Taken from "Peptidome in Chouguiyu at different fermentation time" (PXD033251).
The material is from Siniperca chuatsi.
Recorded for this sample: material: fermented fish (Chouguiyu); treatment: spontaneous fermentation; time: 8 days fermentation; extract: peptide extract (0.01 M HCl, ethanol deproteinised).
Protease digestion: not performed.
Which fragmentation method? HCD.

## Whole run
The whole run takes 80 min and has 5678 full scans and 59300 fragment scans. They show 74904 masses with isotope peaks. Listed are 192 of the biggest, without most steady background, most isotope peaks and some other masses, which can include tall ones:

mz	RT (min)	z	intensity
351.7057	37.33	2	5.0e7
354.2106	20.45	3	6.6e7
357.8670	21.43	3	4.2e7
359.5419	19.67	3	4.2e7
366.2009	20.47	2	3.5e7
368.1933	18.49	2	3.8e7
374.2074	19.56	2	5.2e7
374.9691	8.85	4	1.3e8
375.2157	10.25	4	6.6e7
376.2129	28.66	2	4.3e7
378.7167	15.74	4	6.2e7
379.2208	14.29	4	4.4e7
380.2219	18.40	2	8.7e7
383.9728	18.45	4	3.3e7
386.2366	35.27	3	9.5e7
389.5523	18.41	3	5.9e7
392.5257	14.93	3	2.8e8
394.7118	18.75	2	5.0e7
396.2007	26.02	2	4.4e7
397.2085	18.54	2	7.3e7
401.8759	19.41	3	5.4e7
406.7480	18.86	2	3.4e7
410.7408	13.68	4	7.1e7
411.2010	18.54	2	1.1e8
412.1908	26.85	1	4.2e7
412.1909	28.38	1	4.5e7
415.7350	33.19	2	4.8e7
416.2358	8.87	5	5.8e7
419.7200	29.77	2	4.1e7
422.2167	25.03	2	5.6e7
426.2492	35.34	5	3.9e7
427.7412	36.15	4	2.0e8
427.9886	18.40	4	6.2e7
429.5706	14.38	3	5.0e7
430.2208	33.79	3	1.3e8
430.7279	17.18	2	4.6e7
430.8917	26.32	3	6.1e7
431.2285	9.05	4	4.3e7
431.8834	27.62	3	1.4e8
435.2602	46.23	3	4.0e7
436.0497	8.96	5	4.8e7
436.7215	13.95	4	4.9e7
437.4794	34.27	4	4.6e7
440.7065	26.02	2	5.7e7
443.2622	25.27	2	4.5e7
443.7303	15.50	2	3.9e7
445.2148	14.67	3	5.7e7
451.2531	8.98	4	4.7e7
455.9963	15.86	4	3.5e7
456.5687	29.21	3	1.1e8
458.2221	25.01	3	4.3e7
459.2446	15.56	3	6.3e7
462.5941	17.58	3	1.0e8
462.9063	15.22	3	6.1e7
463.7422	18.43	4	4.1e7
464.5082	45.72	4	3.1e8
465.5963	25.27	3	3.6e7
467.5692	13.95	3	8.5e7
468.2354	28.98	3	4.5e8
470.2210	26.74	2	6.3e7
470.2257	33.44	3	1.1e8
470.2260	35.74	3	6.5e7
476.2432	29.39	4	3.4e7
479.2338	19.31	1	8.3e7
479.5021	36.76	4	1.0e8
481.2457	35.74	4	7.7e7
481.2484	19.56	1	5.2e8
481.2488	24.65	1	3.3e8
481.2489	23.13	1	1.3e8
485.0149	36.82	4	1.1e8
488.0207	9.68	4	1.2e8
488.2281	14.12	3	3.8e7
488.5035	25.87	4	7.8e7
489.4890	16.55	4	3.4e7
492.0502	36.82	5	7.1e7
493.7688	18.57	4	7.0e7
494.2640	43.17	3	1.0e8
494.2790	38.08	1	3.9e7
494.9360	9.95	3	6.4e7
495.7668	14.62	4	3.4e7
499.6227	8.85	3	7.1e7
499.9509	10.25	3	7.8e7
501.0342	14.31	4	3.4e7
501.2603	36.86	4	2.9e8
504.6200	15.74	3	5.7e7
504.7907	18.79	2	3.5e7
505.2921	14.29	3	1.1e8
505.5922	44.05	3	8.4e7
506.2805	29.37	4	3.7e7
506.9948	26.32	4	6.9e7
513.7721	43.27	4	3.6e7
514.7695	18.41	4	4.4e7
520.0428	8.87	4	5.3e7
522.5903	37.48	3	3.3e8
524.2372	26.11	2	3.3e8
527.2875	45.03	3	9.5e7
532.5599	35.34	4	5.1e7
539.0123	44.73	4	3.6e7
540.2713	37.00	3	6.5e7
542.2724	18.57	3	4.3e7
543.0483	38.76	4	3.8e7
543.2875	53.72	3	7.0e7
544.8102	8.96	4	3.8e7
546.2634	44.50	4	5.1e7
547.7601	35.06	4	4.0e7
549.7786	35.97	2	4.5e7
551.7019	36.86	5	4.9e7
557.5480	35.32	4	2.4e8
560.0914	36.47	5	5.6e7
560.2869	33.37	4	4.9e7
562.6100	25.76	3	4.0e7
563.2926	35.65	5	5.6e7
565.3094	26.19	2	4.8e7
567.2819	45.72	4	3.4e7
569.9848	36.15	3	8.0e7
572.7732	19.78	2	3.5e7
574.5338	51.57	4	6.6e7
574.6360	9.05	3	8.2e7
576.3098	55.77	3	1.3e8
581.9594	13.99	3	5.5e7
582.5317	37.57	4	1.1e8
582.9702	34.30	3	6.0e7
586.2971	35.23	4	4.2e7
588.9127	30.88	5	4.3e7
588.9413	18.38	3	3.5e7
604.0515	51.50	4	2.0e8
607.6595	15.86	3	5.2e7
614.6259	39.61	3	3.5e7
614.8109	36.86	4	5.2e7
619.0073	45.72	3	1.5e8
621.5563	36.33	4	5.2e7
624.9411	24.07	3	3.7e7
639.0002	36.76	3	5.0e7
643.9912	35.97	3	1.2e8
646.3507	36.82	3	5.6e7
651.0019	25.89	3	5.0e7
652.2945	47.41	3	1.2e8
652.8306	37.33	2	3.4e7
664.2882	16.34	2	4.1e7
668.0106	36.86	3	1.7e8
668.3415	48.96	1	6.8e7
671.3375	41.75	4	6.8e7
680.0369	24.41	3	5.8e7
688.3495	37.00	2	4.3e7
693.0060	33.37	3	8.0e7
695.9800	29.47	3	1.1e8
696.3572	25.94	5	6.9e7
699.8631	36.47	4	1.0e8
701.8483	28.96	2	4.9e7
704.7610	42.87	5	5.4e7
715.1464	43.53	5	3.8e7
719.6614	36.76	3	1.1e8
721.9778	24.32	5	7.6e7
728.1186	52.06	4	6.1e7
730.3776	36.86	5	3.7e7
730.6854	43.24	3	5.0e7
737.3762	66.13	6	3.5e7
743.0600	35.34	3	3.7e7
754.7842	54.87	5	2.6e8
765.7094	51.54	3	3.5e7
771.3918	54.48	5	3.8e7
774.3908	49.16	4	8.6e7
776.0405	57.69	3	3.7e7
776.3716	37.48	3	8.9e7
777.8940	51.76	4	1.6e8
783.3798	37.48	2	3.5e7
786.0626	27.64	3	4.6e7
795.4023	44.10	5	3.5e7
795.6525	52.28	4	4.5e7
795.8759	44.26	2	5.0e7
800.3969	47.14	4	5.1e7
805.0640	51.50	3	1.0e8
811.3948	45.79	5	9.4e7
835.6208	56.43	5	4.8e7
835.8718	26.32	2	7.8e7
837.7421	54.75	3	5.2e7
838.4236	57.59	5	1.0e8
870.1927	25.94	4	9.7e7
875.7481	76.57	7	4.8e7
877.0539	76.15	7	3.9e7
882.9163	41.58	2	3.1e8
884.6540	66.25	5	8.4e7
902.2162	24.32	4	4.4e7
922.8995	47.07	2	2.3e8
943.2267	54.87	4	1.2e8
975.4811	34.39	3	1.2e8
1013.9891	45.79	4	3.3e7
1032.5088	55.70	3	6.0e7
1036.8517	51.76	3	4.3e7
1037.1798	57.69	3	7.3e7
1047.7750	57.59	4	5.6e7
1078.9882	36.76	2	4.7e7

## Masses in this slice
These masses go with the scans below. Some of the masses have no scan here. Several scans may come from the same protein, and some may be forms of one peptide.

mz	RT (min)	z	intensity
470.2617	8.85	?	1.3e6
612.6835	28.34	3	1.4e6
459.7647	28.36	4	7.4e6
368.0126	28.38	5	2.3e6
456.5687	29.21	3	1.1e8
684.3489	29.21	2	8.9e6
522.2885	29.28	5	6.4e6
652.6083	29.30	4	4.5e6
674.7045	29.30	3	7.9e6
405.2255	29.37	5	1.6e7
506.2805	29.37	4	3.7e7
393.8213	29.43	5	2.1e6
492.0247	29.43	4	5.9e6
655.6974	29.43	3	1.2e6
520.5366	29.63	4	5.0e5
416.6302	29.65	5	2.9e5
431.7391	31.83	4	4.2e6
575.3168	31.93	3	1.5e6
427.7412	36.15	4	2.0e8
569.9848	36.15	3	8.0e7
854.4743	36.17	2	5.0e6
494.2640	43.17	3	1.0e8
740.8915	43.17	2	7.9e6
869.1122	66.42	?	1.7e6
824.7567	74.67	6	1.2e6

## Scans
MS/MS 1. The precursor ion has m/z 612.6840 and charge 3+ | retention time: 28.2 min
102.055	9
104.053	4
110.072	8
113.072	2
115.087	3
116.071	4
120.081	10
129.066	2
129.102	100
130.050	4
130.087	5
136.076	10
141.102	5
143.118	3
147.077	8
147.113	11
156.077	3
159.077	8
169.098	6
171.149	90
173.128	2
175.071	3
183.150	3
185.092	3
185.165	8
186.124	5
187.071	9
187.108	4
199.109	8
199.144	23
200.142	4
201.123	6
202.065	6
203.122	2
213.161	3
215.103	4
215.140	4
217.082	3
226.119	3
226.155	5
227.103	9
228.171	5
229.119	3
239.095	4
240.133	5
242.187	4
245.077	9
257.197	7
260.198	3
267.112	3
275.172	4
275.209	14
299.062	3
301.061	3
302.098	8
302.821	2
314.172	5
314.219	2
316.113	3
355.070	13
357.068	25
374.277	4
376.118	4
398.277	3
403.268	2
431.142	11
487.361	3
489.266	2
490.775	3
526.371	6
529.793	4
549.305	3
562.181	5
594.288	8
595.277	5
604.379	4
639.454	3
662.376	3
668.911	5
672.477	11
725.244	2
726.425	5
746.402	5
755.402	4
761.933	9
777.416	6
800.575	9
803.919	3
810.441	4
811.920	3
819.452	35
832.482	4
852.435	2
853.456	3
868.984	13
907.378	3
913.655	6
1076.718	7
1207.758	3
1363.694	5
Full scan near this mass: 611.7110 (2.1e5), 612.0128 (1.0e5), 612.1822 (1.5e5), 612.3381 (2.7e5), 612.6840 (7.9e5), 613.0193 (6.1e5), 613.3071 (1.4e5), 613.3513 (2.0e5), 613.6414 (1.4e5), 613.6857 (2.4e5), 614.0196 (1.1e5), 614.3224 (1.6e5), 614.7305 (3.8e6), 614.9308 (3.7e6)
Assignments:
m/z 102.055: Imm-E
m/z 104.053: Imm-M
m/z 129.102: y1-H2O
m/z 130.087: y1-NH3
m/z 136.076: Imm-Y
m/z 147.113: y1
m/z 171.149: a2
m/z 199.144: b2
m/z 257.197: y2-H2O
m/z 275.209: y2
m/z 302.098: internal DAD
m/z 314.172: b3
m/z 314.219: internal KGK
m/z 316.113: internal ADE
m/z 374.277: y3
m/z 376.118: internal DEM
m/z 398.277: internal GKLV
m/z 431.142: internal DADE
m/z 487.361: y4
m/z 604.379: y10²⁺
m/z 668.911: y11²⁺
m/z 672.477: y6
m/z 726.425: y12²⁺
m/z 761.933: y13²⁺
m/z 800.575: y7
m/z 810.441: y14-H2O²⁺
m/z 819.452: y14²⁺
m/z 868.984: y15²⁺
m/z 913.655: y8
m/z 1076.718: y9
m/z 1207.758: y10
Candidates, best first:
1) VVDADEMYLKGKLVKK (near certain, 99%)
Protein: Fast skeletal muscle myosin heavy chain isoform 3 (G0YU50, Siniperca chuatsi)

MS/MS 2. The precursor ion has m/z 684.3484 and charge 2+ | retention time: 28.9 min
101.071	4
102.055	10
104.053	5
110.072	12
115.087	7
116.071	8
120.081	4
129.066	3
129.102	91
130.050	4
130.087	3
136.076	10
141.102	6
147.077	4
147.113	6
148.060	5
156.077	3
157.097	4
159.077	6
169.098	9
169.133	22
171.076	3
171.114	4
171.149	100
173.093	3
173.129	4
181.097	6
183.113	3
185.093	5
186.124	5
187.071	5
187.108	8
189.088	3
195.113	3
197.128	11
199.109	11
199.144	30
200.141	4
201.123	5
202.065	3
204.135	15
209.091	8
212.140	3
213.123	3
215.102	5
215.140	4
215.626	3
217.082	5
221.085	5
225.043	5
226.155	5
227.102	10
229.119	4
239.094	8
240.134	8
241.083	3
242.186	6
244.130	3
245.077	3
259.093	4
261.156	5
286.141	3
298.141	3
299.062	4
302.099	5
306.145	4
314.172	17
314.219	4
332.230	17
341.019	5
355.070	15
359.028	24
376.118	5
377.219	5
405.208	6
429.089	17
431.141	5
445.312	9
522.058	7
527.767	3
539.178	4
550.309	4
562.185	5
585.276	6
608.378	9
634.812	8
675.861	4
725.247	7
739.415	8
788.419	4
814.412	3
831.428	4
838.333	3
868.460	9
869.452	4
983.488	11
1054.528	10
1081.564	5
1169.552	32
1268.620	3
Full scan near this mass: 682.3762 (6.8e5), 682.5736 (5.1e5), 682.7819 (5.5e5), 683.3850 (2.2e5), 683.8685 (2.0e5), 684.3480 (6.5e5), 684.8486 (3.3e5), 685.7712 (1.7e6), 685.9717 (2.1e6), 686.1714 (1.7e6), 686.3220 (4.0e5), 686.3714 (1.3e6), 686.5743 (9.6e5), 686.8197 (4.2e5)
Compared with scan 1, the neutral mass is about 468.35 Da lighter. Recurring here: scan 1's b2, b3 and y1. Shifted by that mass: that scan's y6 to 204.135 (y2 here), y7 to 332.230 (y3 here), y8 to 445.312 (y4 here), y9 to 608.378 (y5 here), y10 to 739.415 (y6 here).
Assignments:
m/z 102.055: Imm-E
m/z 104.053: Imm-M
m/z 129.102: y1-H2O
m/z 130.087: y1-NH3
m/z 136.076: Imm-Y
m/z 147.113: y1
m/z 171.149: a2
m/z 186.124: y2-H2O
m/z 187.108: y2-NH3
m/z 199.144: b2
m/z 204.135: y2
m/z 286.141: internal VDA
m/z 302.099: internal DAD
m/z 314.172: b3
m/z 314.219: y3-H2O
m/z 332.230: y3
m/z 376.118: internal DEM
m/z 431.141: internal DADE
m/z 445.312: y4
m/z 527.767: y9²⁺
m/z 539.178: internal DEMY
m/z 585.276: y10²⁺
m/z 608.378: y5
m/z 634.812: y11²⁺
m/z 739.415: y6
m/z 868.460: y7
m/z 983.488: y8
m/z 1054.528: y9
m/z 1169.552: y10
m/z 1268.620: y11
Candidates, best first:
1) VVDADEMYLKGK (near certain, 99%)
Protein: Fast skeletal muscle myosin heavy chain isoform 3 (G0YU50, Siniperca chuatsi)

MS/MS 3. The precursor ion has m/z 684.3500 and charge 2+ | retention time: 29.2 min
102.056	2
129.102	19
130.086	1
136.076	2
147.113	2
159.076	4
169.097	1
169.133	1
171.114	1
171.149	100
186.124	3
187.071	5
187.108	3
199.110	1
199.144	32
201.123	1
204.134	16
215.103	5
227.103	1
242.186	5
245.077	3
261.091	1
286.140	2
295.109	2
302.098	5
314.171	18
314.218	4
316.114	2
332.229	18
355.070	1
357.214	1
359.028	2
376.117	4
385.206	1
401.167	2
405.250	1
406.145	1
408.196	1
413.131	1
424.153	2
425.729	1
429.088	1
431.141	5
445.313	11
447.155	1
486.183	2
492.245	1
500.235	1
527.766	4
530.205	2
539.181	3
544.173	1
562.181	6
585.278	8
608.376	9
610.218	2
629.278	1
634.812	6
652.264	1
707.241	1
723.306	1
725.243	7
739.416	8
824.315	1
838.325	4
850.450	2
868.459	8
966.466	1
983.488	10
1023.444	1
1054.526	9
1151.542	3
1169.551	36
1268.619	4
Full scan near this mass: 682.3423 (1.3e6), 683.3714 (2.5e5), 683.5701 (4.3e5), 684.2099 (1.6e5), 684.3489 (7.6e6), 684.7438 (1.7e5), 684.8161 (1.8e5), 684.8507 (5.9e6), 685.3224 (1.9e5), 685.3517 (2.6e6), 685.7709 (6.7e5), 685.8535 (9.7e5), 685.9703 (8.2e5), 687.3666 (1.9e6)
Same precursor as scan 2 and at about the same time. The peaks in common include that scan's y7, y8, y9, y9²⁺, y10, y10²⁺, y11 and y11²⁺.
Assignments:
m/z 102.056: Imm-E
m/z 129.102: y1-H2O
m/z 130.086: y1-NH3
m/z 136.076: Imm-Y
m/z 147.113: y1
m/z 159.076: internal DA-CO
m/z 171.149: a2
m/z 186.124: y2-H2O
m/z 187.071: internal DA
m/z 187.108: y2-NH3
m/z 199.144: b2
m/z 204.134: y2
m/z 215.103: internal VD
m/z 242.186: internal LK
m/z 245.077: internal DE
m/z 261.091: internal EM
m/z 286.140: internal VDA
m/z 295.109: internal MY
m/z 302.098: internal DAD
m/z 314.171: b3
m/z 314.218: y3-H2O
m/z 316.114: internal ADE
m/z 332.229: y3
m/z 357.214: a4
m/z 376.117: internal DEM
m/z 385.206: b4
m/z 401.167: internal VDAD
m/z 405.250: internal YLK
m/z 406.145: internal EMY-H2O
m/z 408.196: internal MYL
m/z 424.153: internal EMY
m/z 425.729: y7-H2O²⁺
m/z 431.141: internal DADE
m/z 445.313: y4
m/z 447.155: internal ADEM
m/z 492.245: y8²⁺
m/z 500.235: b5
m/z 527.766: y9²⁺
m/z 539.181: internal DEMY
m/z 585.278: y10²⁺
m/z 608.376: y5
m/z 629.278: b6
m/z 634.812: y11²⁺
m/z 739.416: y6
m/z 850.450: y7-H2O
m/z 868.459: y7
m/z 966.466: y8-NH3
m/z 983.488: y8
m/z 1054.526: y9
m/z 1151.542: y10-H2O
m/z 1169.551: y10
m/z 1268.619: y11
Candidates, best first:
1) VVDADEMYLKGK (near certain, 99%)
Protein: Fast skeletal muscle myosin heavy chain isoform 3 (G0YU50, Siniperca chuatsi)

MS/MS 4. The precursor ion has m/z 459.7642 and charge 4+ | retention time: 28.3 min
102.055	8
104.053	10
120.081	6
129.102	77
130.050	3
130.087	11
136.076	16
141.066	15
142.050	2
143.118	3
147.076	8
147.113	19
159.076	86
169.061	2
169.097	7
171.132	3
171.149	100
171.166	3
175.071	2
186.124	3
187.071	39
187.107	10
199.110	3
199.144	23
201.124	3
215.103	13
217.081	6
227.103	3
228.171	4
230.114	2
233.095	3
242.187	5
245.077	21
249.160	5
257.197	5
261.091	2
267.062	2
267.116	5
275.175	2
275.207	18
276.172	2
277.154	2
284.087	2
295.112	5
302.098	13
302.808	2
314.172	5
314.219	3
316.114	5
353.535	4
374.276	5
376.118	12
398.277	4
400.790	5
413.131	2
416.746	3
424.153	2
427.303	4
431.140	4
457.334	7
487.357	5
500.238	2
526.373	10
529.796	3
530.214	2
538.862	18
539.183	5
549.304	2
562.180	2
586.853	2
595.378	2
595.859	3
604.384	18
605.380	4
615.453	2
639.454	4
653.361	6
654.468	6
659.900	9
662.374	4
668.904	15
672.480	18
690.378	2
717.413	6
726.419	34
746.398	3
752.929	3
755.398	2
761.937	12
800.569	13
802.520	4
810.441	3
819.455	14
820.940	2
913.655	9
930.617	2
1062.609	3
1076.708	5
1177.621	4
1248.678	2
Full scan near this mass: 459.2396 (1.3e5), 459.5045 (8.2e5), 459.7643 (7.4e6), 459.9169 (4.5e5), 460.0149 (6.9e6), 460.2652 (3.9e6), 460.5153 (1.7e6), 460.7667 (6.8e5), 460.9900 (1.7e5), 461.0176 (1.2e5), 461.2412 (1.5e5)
The same neutral mass as scan 1, in a different charge state and at about the same time. Recurring here: scan 1's y7, y8, y9, y10²⁺, y11²⁺, y12²⁺, y13²⁺ and y14²⁺.
Assignments:
m/z 102.055: Imm-E
m/z 104.053: Imm-M
m/z 129.102: y1-H2O
m/z 130.087: y1-NH3
m/z 136.076: Imm-Y
m/z 147.113: y1
m/z 159.076: internal DA-CO
m/z 171.149: a2
m/z 186.124: internal KG
m/z 187.071: internal DA
m/z 187.107: internal VD-CO
m/z 199.144: b2
m/z 215.103: internal VD
m/z 217.081: internal DE-CO
m/z 228.171: internal VK
m/z 233.095: internal EM-CO
m/z 242.187: internal LK
m/z 245.077: internal DE
m/z 249.160: internal YL-CO
m/z 257.197: y2-H2O
m/z 261.091: internal EM
m/z 267.116: internal MY-CO
m/z 275.207: y2
m/z 277.154: internal YL
m/z 295.112: internal MY
m/z 302.098: internal DAD
m/z 314.172: b3
m/z 314.219: internal KGK
m/z 316.114: internal ADE
m/z 374.276: y3
m/z 376.118: internal DEM
m/z 398.277: internal GKLV
m/z 400.790: y7²⁺
m/z 424.153: internal EMY
m/z 427.303: internal LKGK
m/z 431.140: internal DADE
m/z 457.334: y8²⁺
m/z 487.357: y4
m/z 500.238: b5
m/z 538.862: y9²⁺
m/z 539.183: internal DEMY
m/z 604.384: y10²⁺
m/z 615.453: y5
m/z 659.900: y11-H2O²⁺
m/z 668.904: y11²⁺
m/z 672.480: y6
m/z 717.413: y12-H2O²⁺
m/z 726.419: y12²⁺
m/z 752.929: y13-H2O²⁺
m/z 761.937: y13²⁺
m/z 800.569: y7
m/z 810.441: y14-H2O²⁺
m/z 819.455: y14²⁺
m/z 913.655: y8
m/z 1076.708: y9
Candidates, best first:
1) VVDADEMYLKGKLVKK (near certain, 99%)
Protein: Fast skeletal muscle myosin heavy chain isoform 3 (G0YU50, Siniperca chuatsi)

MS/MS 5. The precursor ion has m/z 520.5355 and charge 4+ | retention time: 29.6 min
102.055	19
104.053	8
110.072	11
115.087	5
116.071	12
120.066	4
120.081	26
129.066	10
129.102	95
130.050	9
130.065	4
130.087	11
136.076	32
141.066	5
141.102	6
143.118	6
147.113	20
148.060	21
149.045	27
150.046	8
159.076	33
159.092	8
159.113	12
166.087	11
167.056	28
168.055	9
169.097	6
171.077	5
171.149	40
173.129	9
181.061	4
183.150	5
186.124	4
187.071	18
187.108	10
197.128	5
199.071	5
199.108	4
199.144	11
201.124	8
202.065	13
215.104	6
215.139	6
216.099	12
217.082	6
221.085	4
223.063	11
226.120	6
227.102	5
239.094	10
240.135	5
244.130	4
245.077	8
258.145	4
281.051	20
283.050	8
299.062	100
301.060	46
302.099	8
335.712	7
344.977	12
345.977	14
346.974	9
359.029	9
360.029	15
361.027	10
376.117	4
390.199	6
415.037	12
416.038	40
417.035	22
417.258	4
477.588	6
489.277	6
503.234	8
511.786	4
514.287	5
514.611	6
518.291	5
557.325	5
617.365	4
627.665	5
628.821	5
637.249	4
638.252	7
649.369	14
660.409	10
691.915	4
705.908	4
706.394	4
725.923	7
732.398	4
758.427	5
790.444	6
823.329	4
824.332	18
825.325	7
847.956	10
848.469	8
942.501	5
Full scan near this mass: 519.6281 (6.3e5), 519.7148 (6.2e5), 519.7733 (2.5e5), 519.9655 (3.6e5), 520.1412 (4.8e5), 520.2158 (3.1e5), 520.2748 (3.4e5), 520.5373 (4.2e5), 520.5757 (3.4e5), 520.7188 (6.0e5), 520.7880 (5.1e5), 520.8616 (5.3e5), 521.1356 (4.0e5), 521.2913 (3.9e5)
Compared with scan 1, the neutral mass is about 243.08 Da heavier. Shared peaks include that scan's b2. Shifted by that mass, divided by the ion's charge: scan 1's y1 to 390.199 (y4 here), y2 to 518.291 (y5 here), y3 to 617.365 (y6 here), y10²⁺ to 725.923 (y13²⁺ here), y11²⁺ to 790.444 (y14²⁺ here).
Assignments:
m/z 102.055: Imm-E
m/z 104.053: Imm-M
m/z 136.076: Imm-Y
m/z 171.149: a2
m/z 199.144: b2
m/z 390.199: y4
m/z 518.291: y5
m/z 617.365: y6
m/z 627.665: y17³⁺
m/z 660.409: y12²⁺
m/z 725.923: y13²⁺
m/z 790.444: y14²⁺
m/z 847.956: y15²⁺
Candidates, best first:
1) VVDADEMYLKGKLVKKEGG (very likely, 90%)
Protein: Fast skeletal muscle myosin heavy chain isoform 3 (G0YU50, Siniperca chuatsi)

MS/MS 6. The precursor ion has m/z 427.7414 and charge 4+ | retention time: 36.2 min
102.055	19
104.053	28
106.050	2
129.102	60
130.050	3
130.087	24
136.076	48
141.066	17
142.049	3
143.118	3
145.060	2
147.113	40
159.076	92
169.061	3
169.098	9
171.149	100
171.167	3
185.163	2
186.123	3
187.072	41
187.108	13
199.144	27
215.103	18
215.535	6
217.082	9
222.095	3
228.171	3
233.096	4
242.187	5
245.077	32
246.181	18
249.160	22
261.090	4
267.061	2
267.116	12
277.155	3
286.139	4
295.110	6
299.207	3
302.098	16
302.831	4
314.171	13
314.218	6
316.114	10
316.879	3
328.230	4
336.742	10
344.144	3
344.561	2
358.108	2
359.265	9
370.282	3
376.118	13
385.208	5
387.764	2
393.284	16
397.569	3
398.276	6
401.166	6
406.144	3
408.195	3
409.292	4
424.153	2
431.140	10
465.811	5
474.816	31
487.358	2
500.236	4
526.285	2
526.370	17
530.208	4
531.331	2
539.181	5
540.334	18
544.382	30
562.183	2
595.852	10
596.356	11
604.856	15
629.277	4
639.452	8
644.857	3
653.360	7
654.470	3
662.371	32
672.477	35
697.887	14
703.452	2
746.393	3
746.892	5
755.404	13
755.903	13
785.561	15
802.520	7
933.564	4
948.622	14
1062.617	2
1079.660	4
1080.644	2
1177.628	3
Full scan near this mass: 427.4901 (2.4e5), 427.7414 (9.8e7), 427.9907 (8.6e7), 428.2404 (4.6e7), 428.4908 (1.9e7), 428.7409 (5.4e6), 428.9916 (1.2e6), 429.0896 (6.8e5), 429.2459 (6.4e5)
Compared with scan 4, this peptide measures about 128.09 Da lighter. Shared peaks include that scan's b2, b3, b5 and y1. Moved by the same mass: that scan's y3 to 246.181 (y2 here), y4 to 359.265 (y3 here), y5 to 487.358 (y4 here), y6 to 544.382 (y5 here), y7 to 672.477 (y6 here).
Assignments:
m/z 102.055: Imm-E
m/z 104.053: Imm-M
m/z 129.102: y1-H2O
m/z 130.087: y1-NH3
m/z 136.076: Imm-Y
m/z 147.113: y1
m/z 159.076: internal DA-CO
m/z 171.149: a2
m/z 186.123: internal KG
m/z 187.072: internal DA
m/z 187.108: internal VD-CO
m/z 199.144: b2
m/z 215.103: internal VD
m/z 217.082: internal DE-CO
m/z 228.171: y2-H2O
m/z 233.096: internal EM-CO
m/z 242.187: internal LK
m/z 245.077: internal DE
m/z 246.181: y2
m/z 249.160: internal YL-CO
m/z 261.090: internal EM
m/z 267.116: internal MY-CO
m/z 277.155: internal YL
m/z 286.139: internal VDA
m/z 295.110: internal MY
m/z 299.207: internal LKG
m/z 302.098: internal DAD
m/z 314.171: b3
m/z 314.218: internal KGK
m/z 316.114: internal ADE
m/z 316.879: y8³⁺
m/z 328.230: y6-NH3²⁺
m/z 336.742: y6²⁺
m/z 358.108: internal DEM-H2O
m/z 359.265: y3
m/z 376.118: internal DEM
m/z 385.208: b4
m/z 393.284: y7²⁺
m/z 398.276: internal GKLV
m/z 401.166: internal VDAD
m/z 406.144: internal EMY-H2O
m/z 408.195: internal MYL
m/z 424.153: internal EMY
m/z 431.140: internal DADE
m/z 474.816: y8²⁺
m/z 487.358: y4
m/z 500.236: b5
m/z 539.181: internal DEMY
m/z 540.334: y9²⁺
m/z 544.382: y5
m/z 595.852: y10-H2O²⁺
m/z 596.356: y10-H2O²⁺ iso1
m/z 604.856: y10²⁺
m/z 629.277: b6
m/z 653.360: y11-H2O²⁺
m/z 662.371: y11²⁺
m/z 672.477: y6
m/z 697.887: y12²⁺
m/z 746.393: y13-H2O²⁺
m/z 746.892: y13-NH3²⁺
m/z 755.404: y13²⁺
m/z 755.903: y13²⁺ iso1
m/z 785.561: y7
m/z 948.622: y8
m/z 1079.660: y9
Candidates, best first:
1) VVDADEMYLKGKLVK (near certain, 99%)
Protein: Fast skeletal muscle myosin heavy chain isoform 3 (G0YU50, Siniperca chuatsi)

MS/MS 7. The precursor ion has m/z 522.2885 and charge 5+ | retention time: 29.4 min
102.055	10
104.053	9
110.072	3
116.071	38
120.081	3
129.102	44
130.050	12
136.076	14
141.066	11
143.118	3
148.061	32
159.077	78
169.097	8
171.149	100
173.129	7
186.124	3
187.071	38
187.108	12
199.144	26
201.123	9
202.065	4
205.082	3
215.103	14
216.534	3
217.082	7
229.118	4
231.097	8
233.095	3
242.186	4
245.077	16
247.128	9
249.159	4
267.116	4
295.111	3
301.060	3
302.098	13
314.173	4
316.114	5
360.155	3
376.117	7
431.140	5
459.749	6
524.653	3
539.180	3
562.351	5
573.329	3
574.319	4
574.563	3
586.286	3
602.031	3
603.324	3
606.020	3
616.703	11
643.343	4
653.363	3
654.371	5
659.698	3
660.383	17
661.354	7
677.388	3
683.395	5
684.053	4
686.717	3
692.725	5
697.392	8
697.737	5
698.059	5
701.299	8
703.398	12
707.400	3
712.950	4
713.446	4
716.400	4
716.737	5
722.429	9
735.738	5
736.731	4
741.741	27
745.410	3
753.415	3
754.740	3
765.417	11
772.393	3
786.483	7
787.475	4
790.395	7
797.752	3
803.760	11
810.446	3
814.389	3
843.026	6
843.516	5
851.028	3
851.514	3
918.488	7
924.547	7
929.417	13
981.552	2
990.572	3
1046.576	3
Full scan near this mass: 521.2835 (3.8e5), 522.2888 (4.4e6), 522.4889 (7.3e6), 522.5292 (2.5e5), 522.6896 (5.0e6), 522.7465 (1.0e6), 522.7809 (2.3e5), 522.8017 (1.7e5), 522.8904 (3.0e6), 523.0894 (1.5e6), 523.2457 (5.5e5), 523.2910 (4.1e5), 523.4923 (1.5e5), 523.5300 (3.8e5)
Compared with scan 5, the neutral mass is about 528.29 Da heavier. The peaks in common include that scan's b2. Moved by the same mass, divided by the ion's charge: scan 5's y4 to 918.488 (y9 here), y5 to 1046.576 (y10 here), y12²⁺ to 924.547 (y17²⁺ here), y17³⁺ to 803.760 (y22³⁺ here).
Assignments:
m/z 102.055: Imm-E
m/z 104.053: Imm-M
m/z 130.050: y1-H2O
m/z 136.076: Imm-Y
m/z 148.061: y1
m/z 159.077: internal DA-CO
m/z 171.149: a2
m/z 173.129: internal TV-CO
m/z 186.124: internal KG
m/z 187.071: internal DA
m/z 187.108: internal VD-CO
m/z 199.144: b2
m/z 201.123: internal TV
m/z 215.103: internal VD
m/z 217.082: internal DE-CO
m/z 229.118: y2-H2O
m/z 242.186: internal LK
m/z 245.077: internal DE
m/z 247.128: y2
m/z 267.116: internal MY-CO
m/z 295.111: internal MY
m/z 302.098: internal DAD
m/z 314.173: b3
m/z 316.114: internal ADE
m/z 376.117: internal DEM
m/z 431.140: internal DADE
m/z 459.749: y9²⁺
m/z 524.653: y15³⁺
m/z 539.180: internal DEMY
m/z 562.351: y16³⁺
m/z 573.329: y11²⁺
m/z 616.703: y17³⁺
m/z 643.343: y7-H2O
m/z 660.383: y18³⁺
m/z 661.354: y7
m/z 703.398: y19³⁺
m/z 722.429: y14²⁺
m/z 741.741: y20³⁺
m/z 765.417: y21³⁺
m/z 786.483: y15²⁺
m/z 790.395: y8
m/z 803.760: y22³⁺
m/z 843.026: y16²⁺
m/z 918.488: y9
m/z 924.547: y17²⁺
m/z 981.552: y18-NH3²⁺
m/z 1046.576: y10
Candidates, best first:
1) VVDADEMYLKGKLVKKEGGKATVE (near certain, 99%)
Protein: Fast skeletal muscle myosin heavy chain isoform 3 (G0YU50, Siniperca chuatsi)

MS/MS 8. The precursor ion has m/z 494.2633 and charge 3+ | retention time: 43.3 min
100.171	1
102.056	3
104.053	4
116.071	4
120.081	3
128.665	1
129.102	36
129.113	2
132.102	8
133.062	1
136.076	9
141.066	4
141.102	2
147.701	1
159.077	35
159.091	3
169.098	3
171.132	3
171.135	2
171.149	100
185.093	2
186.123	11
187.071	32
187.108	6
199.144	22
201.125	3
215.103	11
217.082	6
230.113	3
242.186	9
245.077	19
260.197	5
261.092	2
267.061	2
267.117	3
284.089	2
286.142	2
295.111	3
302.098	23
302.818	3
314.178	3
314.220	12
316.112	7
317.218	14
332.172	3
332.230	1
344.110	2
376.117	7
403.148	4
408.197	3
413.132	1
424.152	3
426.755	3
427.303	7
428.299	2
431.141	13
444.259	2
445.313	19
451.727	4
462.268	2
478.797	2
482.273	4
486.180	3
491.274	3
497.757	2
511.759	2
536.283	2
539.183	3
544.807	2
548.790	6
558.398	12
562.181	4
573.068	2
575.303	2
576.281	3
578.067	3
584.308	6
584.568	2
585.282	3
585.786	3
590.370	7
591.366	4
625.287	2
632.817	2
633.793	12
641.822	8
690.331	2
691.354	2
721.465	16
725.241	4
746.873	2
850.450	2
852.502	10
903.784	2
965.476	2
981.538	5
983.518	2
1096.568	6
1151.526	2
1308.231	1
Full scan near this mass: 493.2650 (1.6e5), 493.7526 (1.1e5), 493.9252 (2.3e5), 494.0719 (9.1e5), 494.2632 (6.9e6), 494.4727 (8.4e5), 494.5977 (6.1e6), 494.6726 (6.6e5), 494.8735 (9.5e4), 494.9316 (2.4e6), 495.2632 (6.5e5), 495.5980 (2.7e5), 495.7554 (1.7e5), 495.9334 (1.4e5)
Relative to scan 3, this peptide measures about 113.08 Da heavier. The peaks in common include that scan's b2. Shifted by that mass: that scan's y1 to 260.197 (y2 here), y2 to 317.218 (y3 here), y3 to 445.313 (y4 here), y4 to 558.398 (y5 here), y5 to 721.465 (y6 here).
Assignments:
m/z 102.056: Imm-E
m/z 104.053: Imm-M
m/z 132.102: y1
m/z 136.076: Imm-Y
m/z 171.149: a2
m/z 199.144: b2
m/z 242.186: y2-H2O
m/z 260.197: y2
m/z 286.142: internal VDA
m/z 302.098: internal DAD
m/z 314.220: internal KGK
m/z 316.112: internal ADE
m/z 317.218: y3
m/z 376.117: internal DEM
m/z 408.197: internal MYL
m/z 424.152: internal EMY
m/z 426.755: y7²⁺
m/z 427.303: y4-H2O
m/z 431.141: internal DADE
m/z 445.313: y4
m/z 482.273: y8-H2O²⁺
m/z 491.274: y8²⁺
m/z 539.183: internal DEMY
m/z 548.790: y9²⁺
m/z 558.398: y5
m/z 575.303: y10-H2O²⁺
m/z 584.308: y10²⁺
m/z 632.817: y11-H2O²⁺
m/z 641.822: y11²⁺
m/z 691.354: y12²⁺
m/z 721.465: y6
m/z 852.502: y7
m/z 981.538: y8
m/z 1096.568: y9
Candidates, best first:
1) VVDADEMYLKGKL (near certain, 99%)
Protein: Fast skeletal muscle myosin heavy chain isoform 3 (G0YU50, Siniperca chuatsi)

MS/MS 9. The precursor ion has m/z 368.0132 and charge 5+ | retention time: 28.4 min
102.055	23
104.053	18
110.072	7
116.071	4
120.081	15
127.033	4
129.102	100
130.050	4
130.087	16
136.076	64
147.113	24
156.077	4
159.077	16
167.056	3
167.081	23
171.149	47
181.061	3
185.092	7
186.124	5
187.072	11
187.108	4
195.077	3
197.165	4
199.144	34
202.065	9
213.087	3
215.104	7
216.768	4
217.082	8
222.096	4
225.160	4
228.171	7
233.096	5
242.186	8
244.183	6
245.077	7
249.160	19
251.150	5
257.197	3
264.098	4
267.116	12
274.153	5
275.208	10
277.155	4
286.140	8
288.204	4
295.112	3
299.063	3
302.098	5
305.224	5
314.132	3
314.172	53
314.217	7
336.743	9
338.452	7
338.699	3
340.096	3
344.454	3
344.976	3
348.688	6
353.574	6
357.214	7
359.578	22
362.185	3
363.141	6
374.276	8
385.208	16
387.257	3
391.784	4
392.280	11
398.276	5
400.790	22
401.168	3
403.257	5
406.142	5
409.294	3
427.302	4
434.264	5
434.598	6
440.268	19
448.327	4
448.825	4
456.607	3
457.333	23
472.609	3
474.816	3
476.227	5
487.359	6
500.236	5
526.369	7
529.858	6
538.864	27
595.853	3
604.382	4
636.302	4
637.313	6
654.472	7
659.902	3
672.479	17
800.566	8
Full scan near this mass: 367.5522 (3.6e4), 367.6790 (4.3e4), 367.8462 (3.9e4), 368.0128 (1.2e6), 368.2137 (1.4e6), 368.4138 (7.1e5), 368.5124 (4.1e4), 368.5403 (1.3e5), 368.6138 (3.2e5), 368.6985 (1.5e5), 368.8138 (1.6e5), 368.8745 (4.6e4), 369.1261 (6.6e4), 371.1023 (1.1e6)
The same neutral mass as scan 1, at another charge and at about the same time. The peaks in common include scan 1's b3, y1, y2, y3, y4, y6, y7 and y10²⁺.
Assignments:
m/z 102.055: Imm-E
m/z 104.053: Imm-M
m/z 129.102: y1-H2O
m/z 130.087: y1-NH3
m/z 136.076: Imm-Y
m/z 147.113: y1
m/z 159.077: internal DA-CO
m/z 171.149: a2
m/z 186.124: internal KG
m/z 187.072: internal DA
m/z 187.108: internal VD-CO
m/z 199.144: b2
m/z 215.104: internal VD
m/z 217.082: internal DE-CO
m/z 228.171: internal VK
m/z 242.186: internal LK
m/z 244.183: y4²⁺
m/z 245.077: internal DE
m/z 249.160: internal YL-CO
m/z 257.197: y2-H2O
m/z 267.116: internal MY-CO
m/z 275.208: y2
m/z 277.155: internal YL
m/z 286.140: internal VDA
m/z 295.112: internal MY
m/z 302.098: internal DAD
m/z 305.224: y8³⁺
m/z 314.172: b3
m/z 314.217: internal KGK
m/z 336.743: y6²⁺
m/z 357.214: a4
m/z 359.578: y9³⁺
m/z 374.276: y3
m/z 385.208: b4
m/z 392.280: y7-NH3²⁺
m/z 398.276: internal GKLV
m/z 400.790: y7²⁺
m/z 401.168: internal VDAD
m/z 403.257: y10³⁺
m/z 427.302: internal LKGK
m/z 457.333: y8²⁺
m/z 487.359: y4
m/z 500.236: b5
m/z 538.864: y9²⁺
m/z 604.382: y10²⁺
m/z 659.902: y11-H2O²⁺
m/z 672.479: y6
m/z 800.566: y7
Candidates, best first:
1) VVDADEMYLKGKLVKK (near certain, 99%)
Protein: Fast skeletal muscle myosin heavy chain isoform 3 (G0YU50, Siniperca chuatsi)

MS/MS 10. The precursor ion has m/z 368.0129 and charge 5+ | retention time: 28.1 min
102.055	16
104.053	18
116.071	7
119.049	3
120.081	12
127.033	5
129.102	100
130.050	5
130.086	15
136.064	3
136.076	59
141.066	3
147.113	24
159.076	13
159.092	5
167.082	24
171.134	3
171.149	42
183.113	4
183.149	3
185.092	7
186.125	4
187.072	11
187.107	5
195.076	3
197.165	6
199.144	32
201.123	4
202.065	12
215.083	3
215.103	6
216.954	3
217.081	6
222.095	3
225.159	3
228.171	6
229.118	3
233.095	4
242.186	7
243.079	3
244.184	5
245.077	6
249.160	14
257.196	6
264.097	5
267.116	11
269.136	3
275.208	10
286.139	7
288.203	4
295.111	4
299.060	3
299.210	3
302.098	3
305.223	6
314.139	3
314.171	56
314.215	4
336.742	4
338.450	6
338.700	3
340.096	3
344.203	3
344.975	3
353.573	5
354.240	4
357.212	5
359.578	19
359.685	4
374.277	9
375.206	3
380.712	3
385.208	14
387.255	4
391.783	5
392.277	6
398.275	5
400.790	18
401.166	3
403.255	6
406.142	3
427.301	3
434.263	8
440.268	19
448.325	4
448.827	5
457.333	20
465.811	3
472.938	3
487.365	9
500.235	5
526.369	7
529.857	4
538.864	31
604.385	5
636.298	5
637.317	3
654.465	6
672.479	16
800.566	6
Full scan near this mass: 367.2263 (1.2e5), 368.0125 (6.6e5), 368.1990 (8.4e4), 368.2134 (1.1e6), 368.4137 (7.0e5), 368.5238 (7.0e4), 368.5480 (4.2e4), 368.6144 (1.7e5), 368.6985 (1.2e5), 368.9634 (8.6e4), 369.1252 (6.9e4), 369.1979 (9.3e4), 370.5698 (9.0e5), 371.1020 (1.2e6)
Same neutral mass as scan 4, in a different charge state and at about the same time. The peaks in common include that scan's y3, y4, y6, y7, y7²⁺, y8²⁺, y9²⁺ and y10²⁺.
Assignments:
m/z 102.055: Imm-E
m/z 104.053: Imm-M
m/z 129.102: y1-H2O
m/z 130.086: y1-NH3
m/z 136.076: Imm-Y
m/z 147.113: y1
m/z 159.076: internal DA-CO
m/z 171.149: a2
m/z 186.125: internal KG
m/z 187.072: internal DA
m/z 187.107: internal VD-CO
m/z 199.144: b2
m/z 215.103: internal VD
m/z 217.081: internal DE-CO
m/z 228.171: internal VK
m/z 242.186: internal LK
m/z 244.184: y4²⁺
m/z 245.077: internal DE
m/z 257.196: y2-H2O
m/z 267.116: internal MY-CO
m/z 275.208: y2
m/z 286.139: internal VDA
m/z 295.111: internal MY
m/z 299.210: internal LKG
m/z 302.098: internal DAD
m/z 305.223: y8³⁺
m/z 314.171: b3
m/z 336.742: y6²⁺
m/z 357.212: a4
m/z 359.578: y9³⁺
m/z 374.277: y3
m/z 385.208: b4
m/z 392.277: y7-NH3²⁺
m/z 398.275: internal GKLV
m/z 400.790: y7²⁺
m/z 401.166: internal VDAD
m/z 403.255: y10³⁺
m/z 427.301: internal LKGK
m/z 457.333: y8²⁺
m/z 487.365: y4
m/z 500.235: b5
m/z 538.864: y9²⁺
m/z 604.385: y10²⁺
m/z 672.479: y6
m/z 800.566: y7
Candidates, best first:
1) VVDADEMYLKGKLVKK (near certain, 99%)
Protein: Fast skeletal muscle myosin heavy chain isoform 3 (G0YU50, Siniperca chuatsi)

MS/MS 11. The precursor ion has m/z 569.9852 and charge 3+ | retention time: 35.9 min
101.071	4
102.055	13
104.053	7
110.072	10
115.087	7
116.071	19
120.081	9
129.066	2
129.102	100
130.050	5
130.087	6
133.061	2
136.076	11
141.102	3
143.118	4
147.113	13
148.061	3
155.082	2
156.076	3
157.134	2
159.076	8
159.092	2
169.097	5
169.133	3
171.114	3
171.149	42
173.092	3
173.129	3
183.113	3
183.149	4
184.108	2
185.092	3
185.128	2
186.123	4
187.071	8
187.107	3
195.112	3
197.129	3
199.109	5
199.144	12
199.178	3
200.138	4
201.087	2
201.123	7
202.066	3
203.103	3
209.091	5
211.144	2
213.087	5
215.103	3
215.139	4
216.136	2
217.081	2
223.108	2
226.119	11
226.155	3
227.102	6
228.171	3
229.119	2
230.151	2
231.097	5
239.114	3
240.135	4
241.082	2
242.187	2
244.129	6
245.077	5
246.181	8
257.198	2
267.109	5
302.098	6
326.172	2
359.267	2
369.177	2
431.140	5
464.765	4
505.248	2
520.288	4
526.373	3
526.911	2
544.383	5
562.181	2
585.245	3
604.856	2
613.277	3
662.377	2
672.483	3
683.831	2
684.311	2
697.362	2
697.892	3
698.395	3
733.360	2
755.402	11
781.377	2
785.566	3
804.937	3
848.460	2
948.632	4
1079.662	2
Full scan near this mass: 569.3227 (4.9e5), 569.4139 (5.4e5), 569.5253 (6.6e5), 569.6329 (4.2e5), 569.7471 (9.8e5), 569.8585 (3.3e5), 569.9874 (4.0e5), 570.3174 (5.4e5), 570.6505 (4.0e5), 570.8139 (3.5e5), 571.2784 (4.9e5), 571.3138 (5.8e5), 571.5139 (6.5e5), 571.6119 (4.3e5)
Same neutral mass as scan 6, at another charge and at about the same time. Shared peaks include that scan's y6, y7, y8, y9, y10²⁺, y11²⁺, y12²⁺ and y13²⁺.
Assignments:
m/z 102.055: Imm-E
m/z 104.053: Imm-M
m/z 129.102: y1-H2O
m/z 130.087: y1-NH3
m/z 136.076: Imm-Y
m/z 147.113: y1
m/z 171.149: a2
m/z 199.144: b2
m/z 228.171: y2-H2O
m/z 246.181: y2
m/z 302.098: internal DAD
m/z 359.267: y3
m/z 431.140: internal DADE
m/z 544.383: y5
m/z 604.856: y10²⁺
m/z 662.377: y11²⁺
m/z 672.483: y6
m/z 697.892: y12²⁺
m/z 698.395: y12²⁺ iso1
m/z 755.402: y13²⁺
m/z 785.566: y7
m/z 804.937: y14²⁺
m/z 948.632: y8
m/z 1079.662: y9
Candidates, best first:
1) VVDADEMYLKGKLVK (near certain, 99%)
Protein: Fast skeletal muscle myosin heavy chain isoform 3 (G0YU50, Siniperca chuatsi)

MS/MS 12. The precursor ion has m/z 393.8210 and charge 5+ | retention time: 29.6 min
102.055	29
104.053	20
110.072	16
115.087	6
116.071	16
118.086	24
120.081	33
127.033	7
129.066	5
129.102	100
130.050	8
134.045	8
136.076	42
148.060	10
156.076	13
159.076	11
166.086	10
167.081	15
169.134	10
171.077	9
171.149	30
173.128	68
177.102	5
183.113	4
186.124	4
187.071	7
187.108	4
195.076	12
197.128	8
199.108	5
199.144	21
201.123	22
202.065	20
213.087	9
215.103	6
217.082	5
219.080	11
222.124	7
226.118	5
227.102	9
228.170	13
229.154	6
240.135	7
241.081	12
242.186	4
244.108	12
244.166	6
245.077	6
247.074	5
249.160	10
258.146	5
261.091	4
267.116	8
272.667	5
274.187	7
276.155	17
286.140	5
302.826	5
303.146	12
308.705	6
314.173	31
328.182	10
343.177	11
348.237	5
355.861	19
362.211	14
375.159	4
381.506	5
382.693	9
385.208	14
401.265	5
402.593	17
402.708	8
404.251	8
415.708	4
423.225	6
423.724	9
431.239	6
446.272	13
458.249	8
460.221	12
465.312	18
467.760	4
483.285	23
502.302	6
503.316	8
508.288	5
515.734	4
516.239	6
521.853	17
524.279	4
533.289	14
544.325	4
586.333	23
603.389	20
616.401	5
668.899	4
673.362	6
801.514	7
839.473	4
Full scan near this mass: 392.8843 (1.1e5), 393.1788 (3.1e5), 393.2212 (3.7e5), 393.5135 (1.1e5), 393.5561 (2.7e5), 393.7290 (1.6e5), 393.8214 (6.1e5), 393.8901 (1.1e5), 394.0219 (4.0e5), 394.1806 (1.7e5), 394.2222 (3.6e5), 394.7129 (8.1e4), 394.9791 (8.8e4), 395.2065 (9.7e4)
Compared with scan 5, this peptide measures about 114.04 Da lighter. Shared peaks include that scan's b2. Shifted by that mass, divided by the ion's charge: scan 5's y4 to 276.155 (y2 here), y5 to 404.251 (y3 here), y6 to 503.316 (y4 here), y12²⁺ to 603.389 (y10²⁺ here), y13²⁺ to 668.899 (y11²⁺ here).
Assignments:
m/z 102.055: Imm-E
m/z 104.053: Imm-M
m/z 130.050: y1-H2O
m/z 136.076: Imm-Y
m/z 148.060: y1
m/z 171.149: a2
m/z 199.144: b2
m/z 258.146: y2-H2O
m/z 276.155: y2
m/z 286.140: internal VDA
m/z 308.705: y5²⁺
m/z 314.173: b3
m/z 348.237: y9³⁺
m/z 385.208: b4
m/z 401.265: y7²⁺
m/z 402.593: y10³⁺
m/z 404.251: y3
m/z 446.272: y11³⁺
m/z 465.312: y8²⁺
m/z 503.316: y4
m/z 521.853: y9²⁺
m/z 603.389: y10²⁺
m/z 616.401: y5
m/z 668.899: y11²⁺
m/z 801.514: y7
Candidates, best first:
1) VVDADEMYLKGKLVKKE (near certain, 99%)
Protein: Fast skeletal muscle myosin heavy chain isoform 3 (G0YU50, Siniperca chuatsi)

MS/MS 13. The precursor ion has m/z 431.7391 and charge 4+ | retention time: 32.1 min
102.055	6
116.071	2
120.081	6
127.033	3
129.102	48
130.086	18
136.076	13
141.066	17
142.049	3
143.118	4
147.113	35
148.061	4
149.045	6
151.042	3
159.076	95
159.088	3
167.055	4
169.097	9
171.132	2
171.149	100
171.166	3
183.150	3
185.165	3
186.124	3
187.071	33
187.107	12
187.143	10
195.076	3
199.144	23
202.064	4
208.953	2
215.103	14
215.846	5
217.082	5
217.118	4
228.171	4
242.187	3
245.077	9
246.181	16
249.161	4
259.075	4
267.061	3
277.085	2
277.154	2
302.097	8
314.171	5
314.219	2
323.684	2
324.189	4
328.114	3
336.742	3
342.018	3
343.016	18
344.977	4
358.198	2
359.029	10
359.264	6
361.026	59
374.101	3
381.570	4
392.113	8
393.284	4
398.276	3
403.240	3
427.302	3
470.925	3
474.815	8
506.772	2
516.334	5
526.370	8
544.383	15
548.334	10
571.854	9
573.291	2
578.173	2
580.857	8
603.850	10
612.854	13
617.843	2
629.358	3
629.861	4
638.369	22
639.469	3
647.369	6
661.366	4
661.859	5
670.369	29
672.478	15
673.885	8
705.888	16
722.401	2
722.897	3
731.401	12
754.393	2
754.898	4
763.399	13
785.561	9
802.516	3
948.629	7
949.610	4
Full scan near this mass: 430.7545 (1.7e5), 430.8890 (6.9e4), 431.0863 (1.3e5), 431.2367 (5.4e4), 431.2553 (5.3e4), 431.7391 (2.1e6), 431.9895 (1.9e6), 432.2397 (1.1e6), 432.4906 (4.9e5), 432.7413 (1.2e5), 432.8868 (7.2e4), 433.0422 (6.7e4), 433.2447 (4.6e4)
Relative to scan 6, this peptide measures about 15.99 Da heavier. Recurring here: scan 6's y3, y5, y6, y6²⁺, y7, y7²⁺, y8 and y8²⁺. Moved by the same mass, divided by the ion's charge: scan 6's y9²⁺ to 548.334, y10²⁺ to 612.854, y11²⁺ to 670.369, y12²⁺ to 705.888, y13²⁺ to 763.399.
Assignments:
m/z 102.055: Imm-E
m/z 129.102: y1-H2O
m/z 130.086: y1-NH3
m/z 136.076: Imm-Y
m/z 147.113: y1
m/z 171.149: a2
m/z 199.144: b2
m/z 228.171: y2-H2O
m/z 246.181: y2
m/z 302.097: internal DAD
m/z 314.171: b3
m/z 314.219: internal KGK
m/z 336.742: y6²⁺
m/z 359.264: y3
m/z 374.101: internal DEM[Oxidation]-H2O
m/z 392.113: internal DEM[Oxidation]
m/z 393.284: y7²⁺
m/z 398.276: internal GKLV
m/z 427.302: internal LKGK
m/z 470.925: y12³⁺
m/z 474.815: y8²⁺
m/z 516.334: y9-CH4SO²⁺
m/z 544.383: y5
m/z 548.334: y9²⁺
m/z 580.857: y10-CH4SO²⁺
m/z 603.850: y10-H2O²⁺
m/z 612.854: y10²⁺
m/z 638.369: y11-CH4SO²⁺
m/z 661.366: y11-H2O²⁺
m/z 661.859: y11-NH3²⁺
m/z 670.369: y11²⁺
m/z 672.478: y6
m/z 673.885: y12-CH4SO²⁺
m/z 705.888: y12²⁺
m/z 731.401: y13-CH4SO²⁺
m/z 754.393: y13-H2O²⁺
m/z 763.399: y13²⁺
m/z 785.561: y7
m/z 948.629: y8
Candidates, best first:
1) VVDADEM[Oxidation]YLKGKLVK (near certain, 99%)
Protein: Fast skeletal muscle myosin heavy chain isoform 3 (G0YU50, Siniperca chuatsi)

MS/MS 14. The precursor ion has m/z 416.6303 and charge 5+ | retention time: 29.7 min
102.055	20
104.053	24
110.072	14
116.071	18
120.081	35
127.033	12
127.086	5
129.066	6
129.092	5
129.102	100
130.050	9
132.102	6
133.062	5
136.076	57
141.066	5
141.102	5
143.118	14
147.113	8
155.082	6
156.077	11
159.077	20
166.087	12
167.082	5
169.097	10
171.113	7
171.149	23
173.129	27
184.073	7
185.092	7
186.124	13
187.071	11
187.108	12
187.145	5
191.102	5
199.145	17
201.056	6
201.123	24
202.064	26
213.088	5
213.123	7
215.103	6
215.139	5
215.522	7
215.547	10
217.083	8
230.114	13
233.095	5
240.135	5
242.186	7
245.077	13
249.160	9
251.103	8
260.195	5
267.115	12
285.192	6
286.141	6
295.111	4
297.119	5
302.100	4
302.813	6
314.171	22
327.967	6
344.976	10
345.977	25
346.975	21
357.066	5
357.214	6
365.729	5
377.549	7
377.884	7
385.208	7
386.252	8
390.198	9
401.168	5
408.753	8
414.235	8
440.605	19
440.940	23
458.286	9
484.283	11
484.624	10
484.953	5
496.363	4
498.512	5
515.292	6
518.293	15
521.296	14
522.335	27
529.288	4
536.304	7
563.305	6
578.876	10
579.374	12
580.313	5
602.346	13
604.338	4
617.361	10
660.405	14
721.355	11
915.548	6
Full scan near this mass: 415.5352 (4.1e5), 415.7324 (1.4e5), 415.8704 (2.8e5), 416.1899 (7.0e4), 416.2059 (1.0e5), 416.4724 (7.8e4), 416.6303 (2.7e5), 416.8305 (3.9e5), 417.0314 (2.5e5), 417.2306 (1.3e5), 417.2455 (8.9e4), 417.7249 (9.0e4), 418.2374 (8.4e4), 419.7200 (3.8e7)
Same neutral mass as scan 5, in a different charge state and at about the same time. The peaks in common include that scan's b2, y4, y5, y6 and y12²⁺.
Assignments:
m/z 102.055: Imm-E
m/z 104.053: Imm-M
m/z 133.062: y2
m/z 136.076: Imm-Y
m/z 171.149: a2
m/z 199.145: b2
m/z 286.141: internal VDA
m/z 302.100: internal DAD
m/z 314.171: b3
m/z 357.214: y7-NH3²⁺
m/z 365.729: y7²⁺
m/z 385.208: b4
m/z 386.252: y11³⁺
m/z 390.198: y4
m/z 401.168: internal VDAD
m/z 440.605: y12³⁺
m/z 440.940: y12³⁺ iso1
m/z 458.286: y9²⁺
m/z 484.283: y13³⁺
m/z 518.293: y5
m/z 522.335: y10²⁺
m/z 578.876: y11²⁺
m/z 579.374: y11²⁺ iso1
m/z 617.361: y6
m/z 660.405: y12²⁺
m/z 915.548: y9
Candidates, best first:
1) VVDADEMYLKGKLVKKEGG (near certain, 99%)
Protein: Fast skeletal muscle myosin heavy chain isoform 3 (G0YU50, Siniperca chuatsi)

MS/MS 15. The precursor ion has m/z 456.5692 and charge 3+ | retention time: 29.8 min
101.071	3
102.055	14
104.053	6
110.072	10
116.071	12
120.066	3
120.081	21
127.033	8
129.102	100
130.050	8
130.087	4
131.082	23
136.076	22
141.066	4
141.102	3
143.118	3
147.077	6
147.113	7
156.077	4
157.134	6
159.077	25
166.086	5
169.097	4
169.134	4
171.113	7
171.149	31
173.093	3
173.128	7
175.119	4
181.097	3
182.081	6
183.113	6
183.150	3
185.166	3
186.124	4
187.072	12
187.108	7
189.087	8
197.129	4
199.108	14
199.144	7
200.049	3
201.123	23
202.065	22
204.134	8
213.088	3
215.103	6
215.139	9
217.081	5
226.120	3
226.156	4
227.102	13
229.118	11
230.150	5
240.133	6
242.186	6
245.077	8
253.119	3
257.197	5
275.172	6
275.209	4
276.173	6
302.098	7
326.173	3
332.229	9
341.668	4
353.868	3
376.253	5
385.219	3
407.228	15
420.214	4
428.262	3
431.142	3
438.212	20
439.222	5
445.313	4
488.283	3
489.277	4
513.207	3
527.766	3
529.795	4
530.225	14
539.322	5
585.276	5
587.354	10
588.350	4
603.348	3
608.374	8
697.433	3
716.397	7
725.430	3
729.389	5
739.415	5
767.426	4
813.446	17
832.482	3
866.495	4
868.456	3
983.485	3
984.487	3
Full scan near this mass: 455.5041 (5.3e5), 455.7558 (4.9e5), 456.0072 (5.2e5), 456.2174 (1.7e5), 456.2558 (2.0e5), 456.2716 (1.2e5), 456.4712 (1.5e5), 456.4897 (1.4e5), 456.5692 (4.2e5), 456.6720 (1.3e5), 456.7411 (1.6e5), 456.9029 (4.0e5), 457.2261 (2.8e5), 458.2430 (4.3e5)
Same neutral mass as scan 3, at another charge. The peaks in common include scan 3's y3, y4, y5, y6, y7, y8, y9²⁺ and y10²⁺.
Assignments:
m/z 102.055: Imm-E
m/z 104.053: Imm-M
m/z 129.102: y1-H2O
m/z 130.087: y1-NH3
m/z 136.076: Imm-Y
m/z 147.113: y1
m/z 171.149: a2
m/z 186.124: y2-H2O
m/z 187.108: y2-NH3
m/z 199.144: b2
m/z 204.134: y2
m/z 332.229: y3
m/z 445.313: y4
m/z 527.766: y9²⁺
m/z 585.276: y10²⁺
m/z 608.374: y5
m/z 739.415: y6
m/z 868.456: y7
m/z 983.485: y8
m/z 984.487: y8 iso1
Candidates, best first:
1) VVDADEMYLKGK (near certain, 99%)
Protein: Fast skeletal muscle myosin heavy chain isoform 3 (G0YU50, Siniperca chuatsi)

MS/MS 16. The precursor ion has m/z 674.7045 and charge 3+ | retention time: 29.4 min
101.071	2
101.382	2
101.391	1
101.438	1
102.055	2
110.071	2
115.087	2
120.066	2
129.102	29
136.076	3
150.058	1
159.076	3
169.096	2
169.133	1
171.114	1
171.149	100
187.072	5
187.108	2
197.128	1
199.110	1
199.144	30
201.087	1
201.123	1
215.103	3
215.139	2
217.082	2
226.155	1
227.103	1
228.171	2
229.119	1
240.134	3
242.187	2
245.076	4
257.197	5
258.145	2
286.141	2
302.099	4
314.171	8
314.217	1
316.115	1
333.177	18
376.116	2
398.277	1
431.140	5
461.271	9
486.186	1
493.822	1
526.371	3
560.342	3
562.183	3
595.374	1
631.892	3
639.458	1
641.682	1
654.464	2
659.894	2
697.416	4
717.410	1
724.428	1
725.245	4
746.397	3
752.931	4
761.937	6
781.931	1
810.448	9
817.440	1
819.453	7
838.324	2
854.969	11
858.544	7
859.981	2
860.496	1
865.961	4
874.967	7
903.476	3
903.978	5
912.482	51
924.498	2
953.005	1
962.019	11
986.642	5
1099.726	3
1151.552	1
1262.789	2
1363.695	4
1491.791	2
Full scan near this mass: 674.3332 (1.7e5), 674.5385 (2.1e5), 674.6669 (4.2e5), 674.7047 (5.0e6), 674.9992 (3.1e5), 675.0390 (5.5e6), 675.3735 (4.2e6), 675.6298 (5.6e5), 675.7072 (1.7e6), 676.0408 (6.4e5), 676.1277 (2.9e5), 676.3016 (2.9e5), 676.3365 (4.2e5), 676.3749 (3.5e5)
Against scan 5, the neutral mass is about 57.02 Da lighter. Shared peaks include scan 5's b2. Moved by the same mass, divided by the ion's charge: that scan's y4 to 333.177 (y3 here), y5 to 461.271 (y4 here), y6 to 560.342 (y5 here), y12²⁺ to 631.892 (y11²⁺ here), y13²⁺ to 697.416 (y12²⁺ here).
Assignments:
m/z 102.055: Imm-E
m/z 136.076: Imm-Y
m/z 171.149: a2
m/z 187.072: y2-H2O
m/z 187.108: internal VD-CO
m/z 199.144: b2
m/z 215.103: internal VD
m/z 217.082: internal DE-CO
m/z 228.171: internal VK
m/z 240.134: internal KE-H2O
m/z 242.187: internal LK
m/z 245.076: internal DE
m/z 257.197: internal KK
m/z 258.145: internal KE
m/z 286.141: internal VDA
m/z 302.099: internal DAD
m/z 314.171: b3
m/z 314.217: internal KGK
m/z 316.115: internal ADE
m/z 333.177: y3
m/z 376.116: internal DEM
m/z 398.277: internal GKLV
m/z 431.140: internal DADE
m/z 461.271: y4
m/z 493.822: y9²⁺
m/z 560.342: y5
m/z 631.892: y11²⁺
m/z 641.682: y17³⁺
m/z 697.416: y12²⁺
m/z 752.931: y13-H2O²⁺
m/z 761.937: y13²⁺
m/z 810.448: y14-H2O²⁺
m/z 819.453: y14²⁺
m/z 854.969: y15²⁺
m/z 858.544: y8
m/z 903.476: y16-H2O²⁺
m/z 903.978: y16-NH3²⁺
m/z 912.482: y16²⁺
m/z 953.005: y17-H2O²⁺
m/z 962.019: y17²⁺
m/z 986.642: y9
m/z 1099.726: y10
m/z 1262.789: y11
Candidates, best first:
1) VVDADEMYLKGKLVKKEG (near certain, 99%)
Protein: Fast skeletal muscle myosin heavy chain isoform 3 (G0YU50, Siniperca chuatsi)

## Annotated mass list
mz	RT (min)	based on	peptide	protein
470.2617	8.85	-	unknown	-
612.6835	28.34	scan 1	VVDADEMYLKGKLVKK	Fast skeletal muscle myosin heavy chain isoform 3 (G0YU50)
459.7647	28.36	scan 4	VVDADEMYLKGKLVKK	Fast skeletal muscle myosin heavy chain isoform 3 (G0YU50)
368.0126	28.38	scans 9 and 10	VVDADEMYLKGKLVKK	Fast skeletal muscle myosin heavy chain isoform 3 (G0YU50)
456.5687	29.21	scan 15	VVDADEMYLKGK	Fast skeletal muscle myosin heavy chain isoform 3 (G0YU50)
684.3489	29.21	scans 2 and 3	VVDADEMYLKGK	Fast skeletal muscle myosin heavy chain isoform 3 (G0YU50)
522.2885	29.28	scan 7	VVDADEMYLKGKLVKKEGGKATVE	Fast skeletal muscle myosin heavy chain isoform 3 (G0YU50)
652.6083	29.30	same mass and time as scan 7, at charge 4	VVDADEMYLKGKLVKKEGGKATVE	Fast skeletal muscle myosin heavy chain isoform 3 (G0YU50)
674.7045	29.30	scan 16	VVDADEMYLKGKLVKKEG	Fast skeletal muscle myosin heavy chain isoform 3 (G0YU50)
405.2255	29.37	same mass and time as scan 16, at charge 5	VVDADEMYLKGKLVKKEG	Fast skeletal muscle myosin heavy chain isoform 3 (G0YU50)
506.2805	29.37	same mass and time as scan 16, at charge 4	VVDADEMYLKGKLVKKEG	Fast skeletal muscle myosin heavy chain isoform 3 (G0YU50)
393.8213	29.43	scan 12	VVDADEMYLKGKLVKKE	Fast skeletal muscle myosin heavy chain isoform 3 (G0YU50)
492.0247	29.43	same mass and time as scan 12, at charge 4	VVDADEMYLKGKLVKKE	Fast skeletal muscle myosin heavy chain isoform 3 (G0YU50)
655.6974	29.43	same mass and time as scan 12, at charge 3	VVDADEMYLKGKLVKKE	Fast skeletal muscle myosin heavy chain isoform 3 (G0YU50)
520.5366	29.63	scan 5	VVDADEMYLKGKLVKKEGG	Fast skeletal muscle myosin heavy chain isoform 3 (G0YU50)
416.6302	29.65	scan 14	VVDADEMYLKGKLVKKEGG	Fast skeletal muscle myosin heavy chain isoform 3 (G0YU50)
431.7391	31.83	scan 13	VVDADEM[Oxidation]YLKGKLVK	Fast skeletal muscle myosin heavy chain isoform 3 (G0YU50)
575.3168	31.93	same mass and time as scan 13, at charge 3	VVDADEM[Oxidation]YLKGKLVK	Fast skeletal muscle myosin heavy chain isoform 3 (G0YU50)
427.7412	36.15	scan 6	VVDADEMYLKGKLVK	Fast skeletal muscle myosin heavy chain isoform 3 (G0YU50)
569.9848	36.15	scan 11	VVDADEMYLKGKLVK	Fast skeletal muscle myosin heavy chain isoform 3 (G0YU50)
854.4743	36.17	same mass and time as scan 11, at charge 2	VVDADEMYLKGKLVK	Fast skeletal muscle myosin heavy chain isoform 3 (G0YU50)
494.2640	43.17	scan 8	VVDADEMYLKGKL	Fast skeletal muscle myosin heavy chain isoform 3 (G0YU50)
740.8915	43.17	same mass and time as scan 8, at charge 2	VVDADEMYLKGKL	Fast skeletal muscle myosin heavy chain isoform 3 (G0YU50)
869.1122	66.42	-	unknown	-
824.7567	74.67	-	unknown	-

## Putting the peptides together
- Scans 1, 2, 3, 4, 5, 6, 7, 8, 9, 10, 11, 12, 13, 14, 15 and 16: 8 peptides of Fast skeletal muscle myosin heavy chain isoform 3 (G0YU50, Siniperca chuatsi). These scans cover residues 40-63 of its 1937 residues.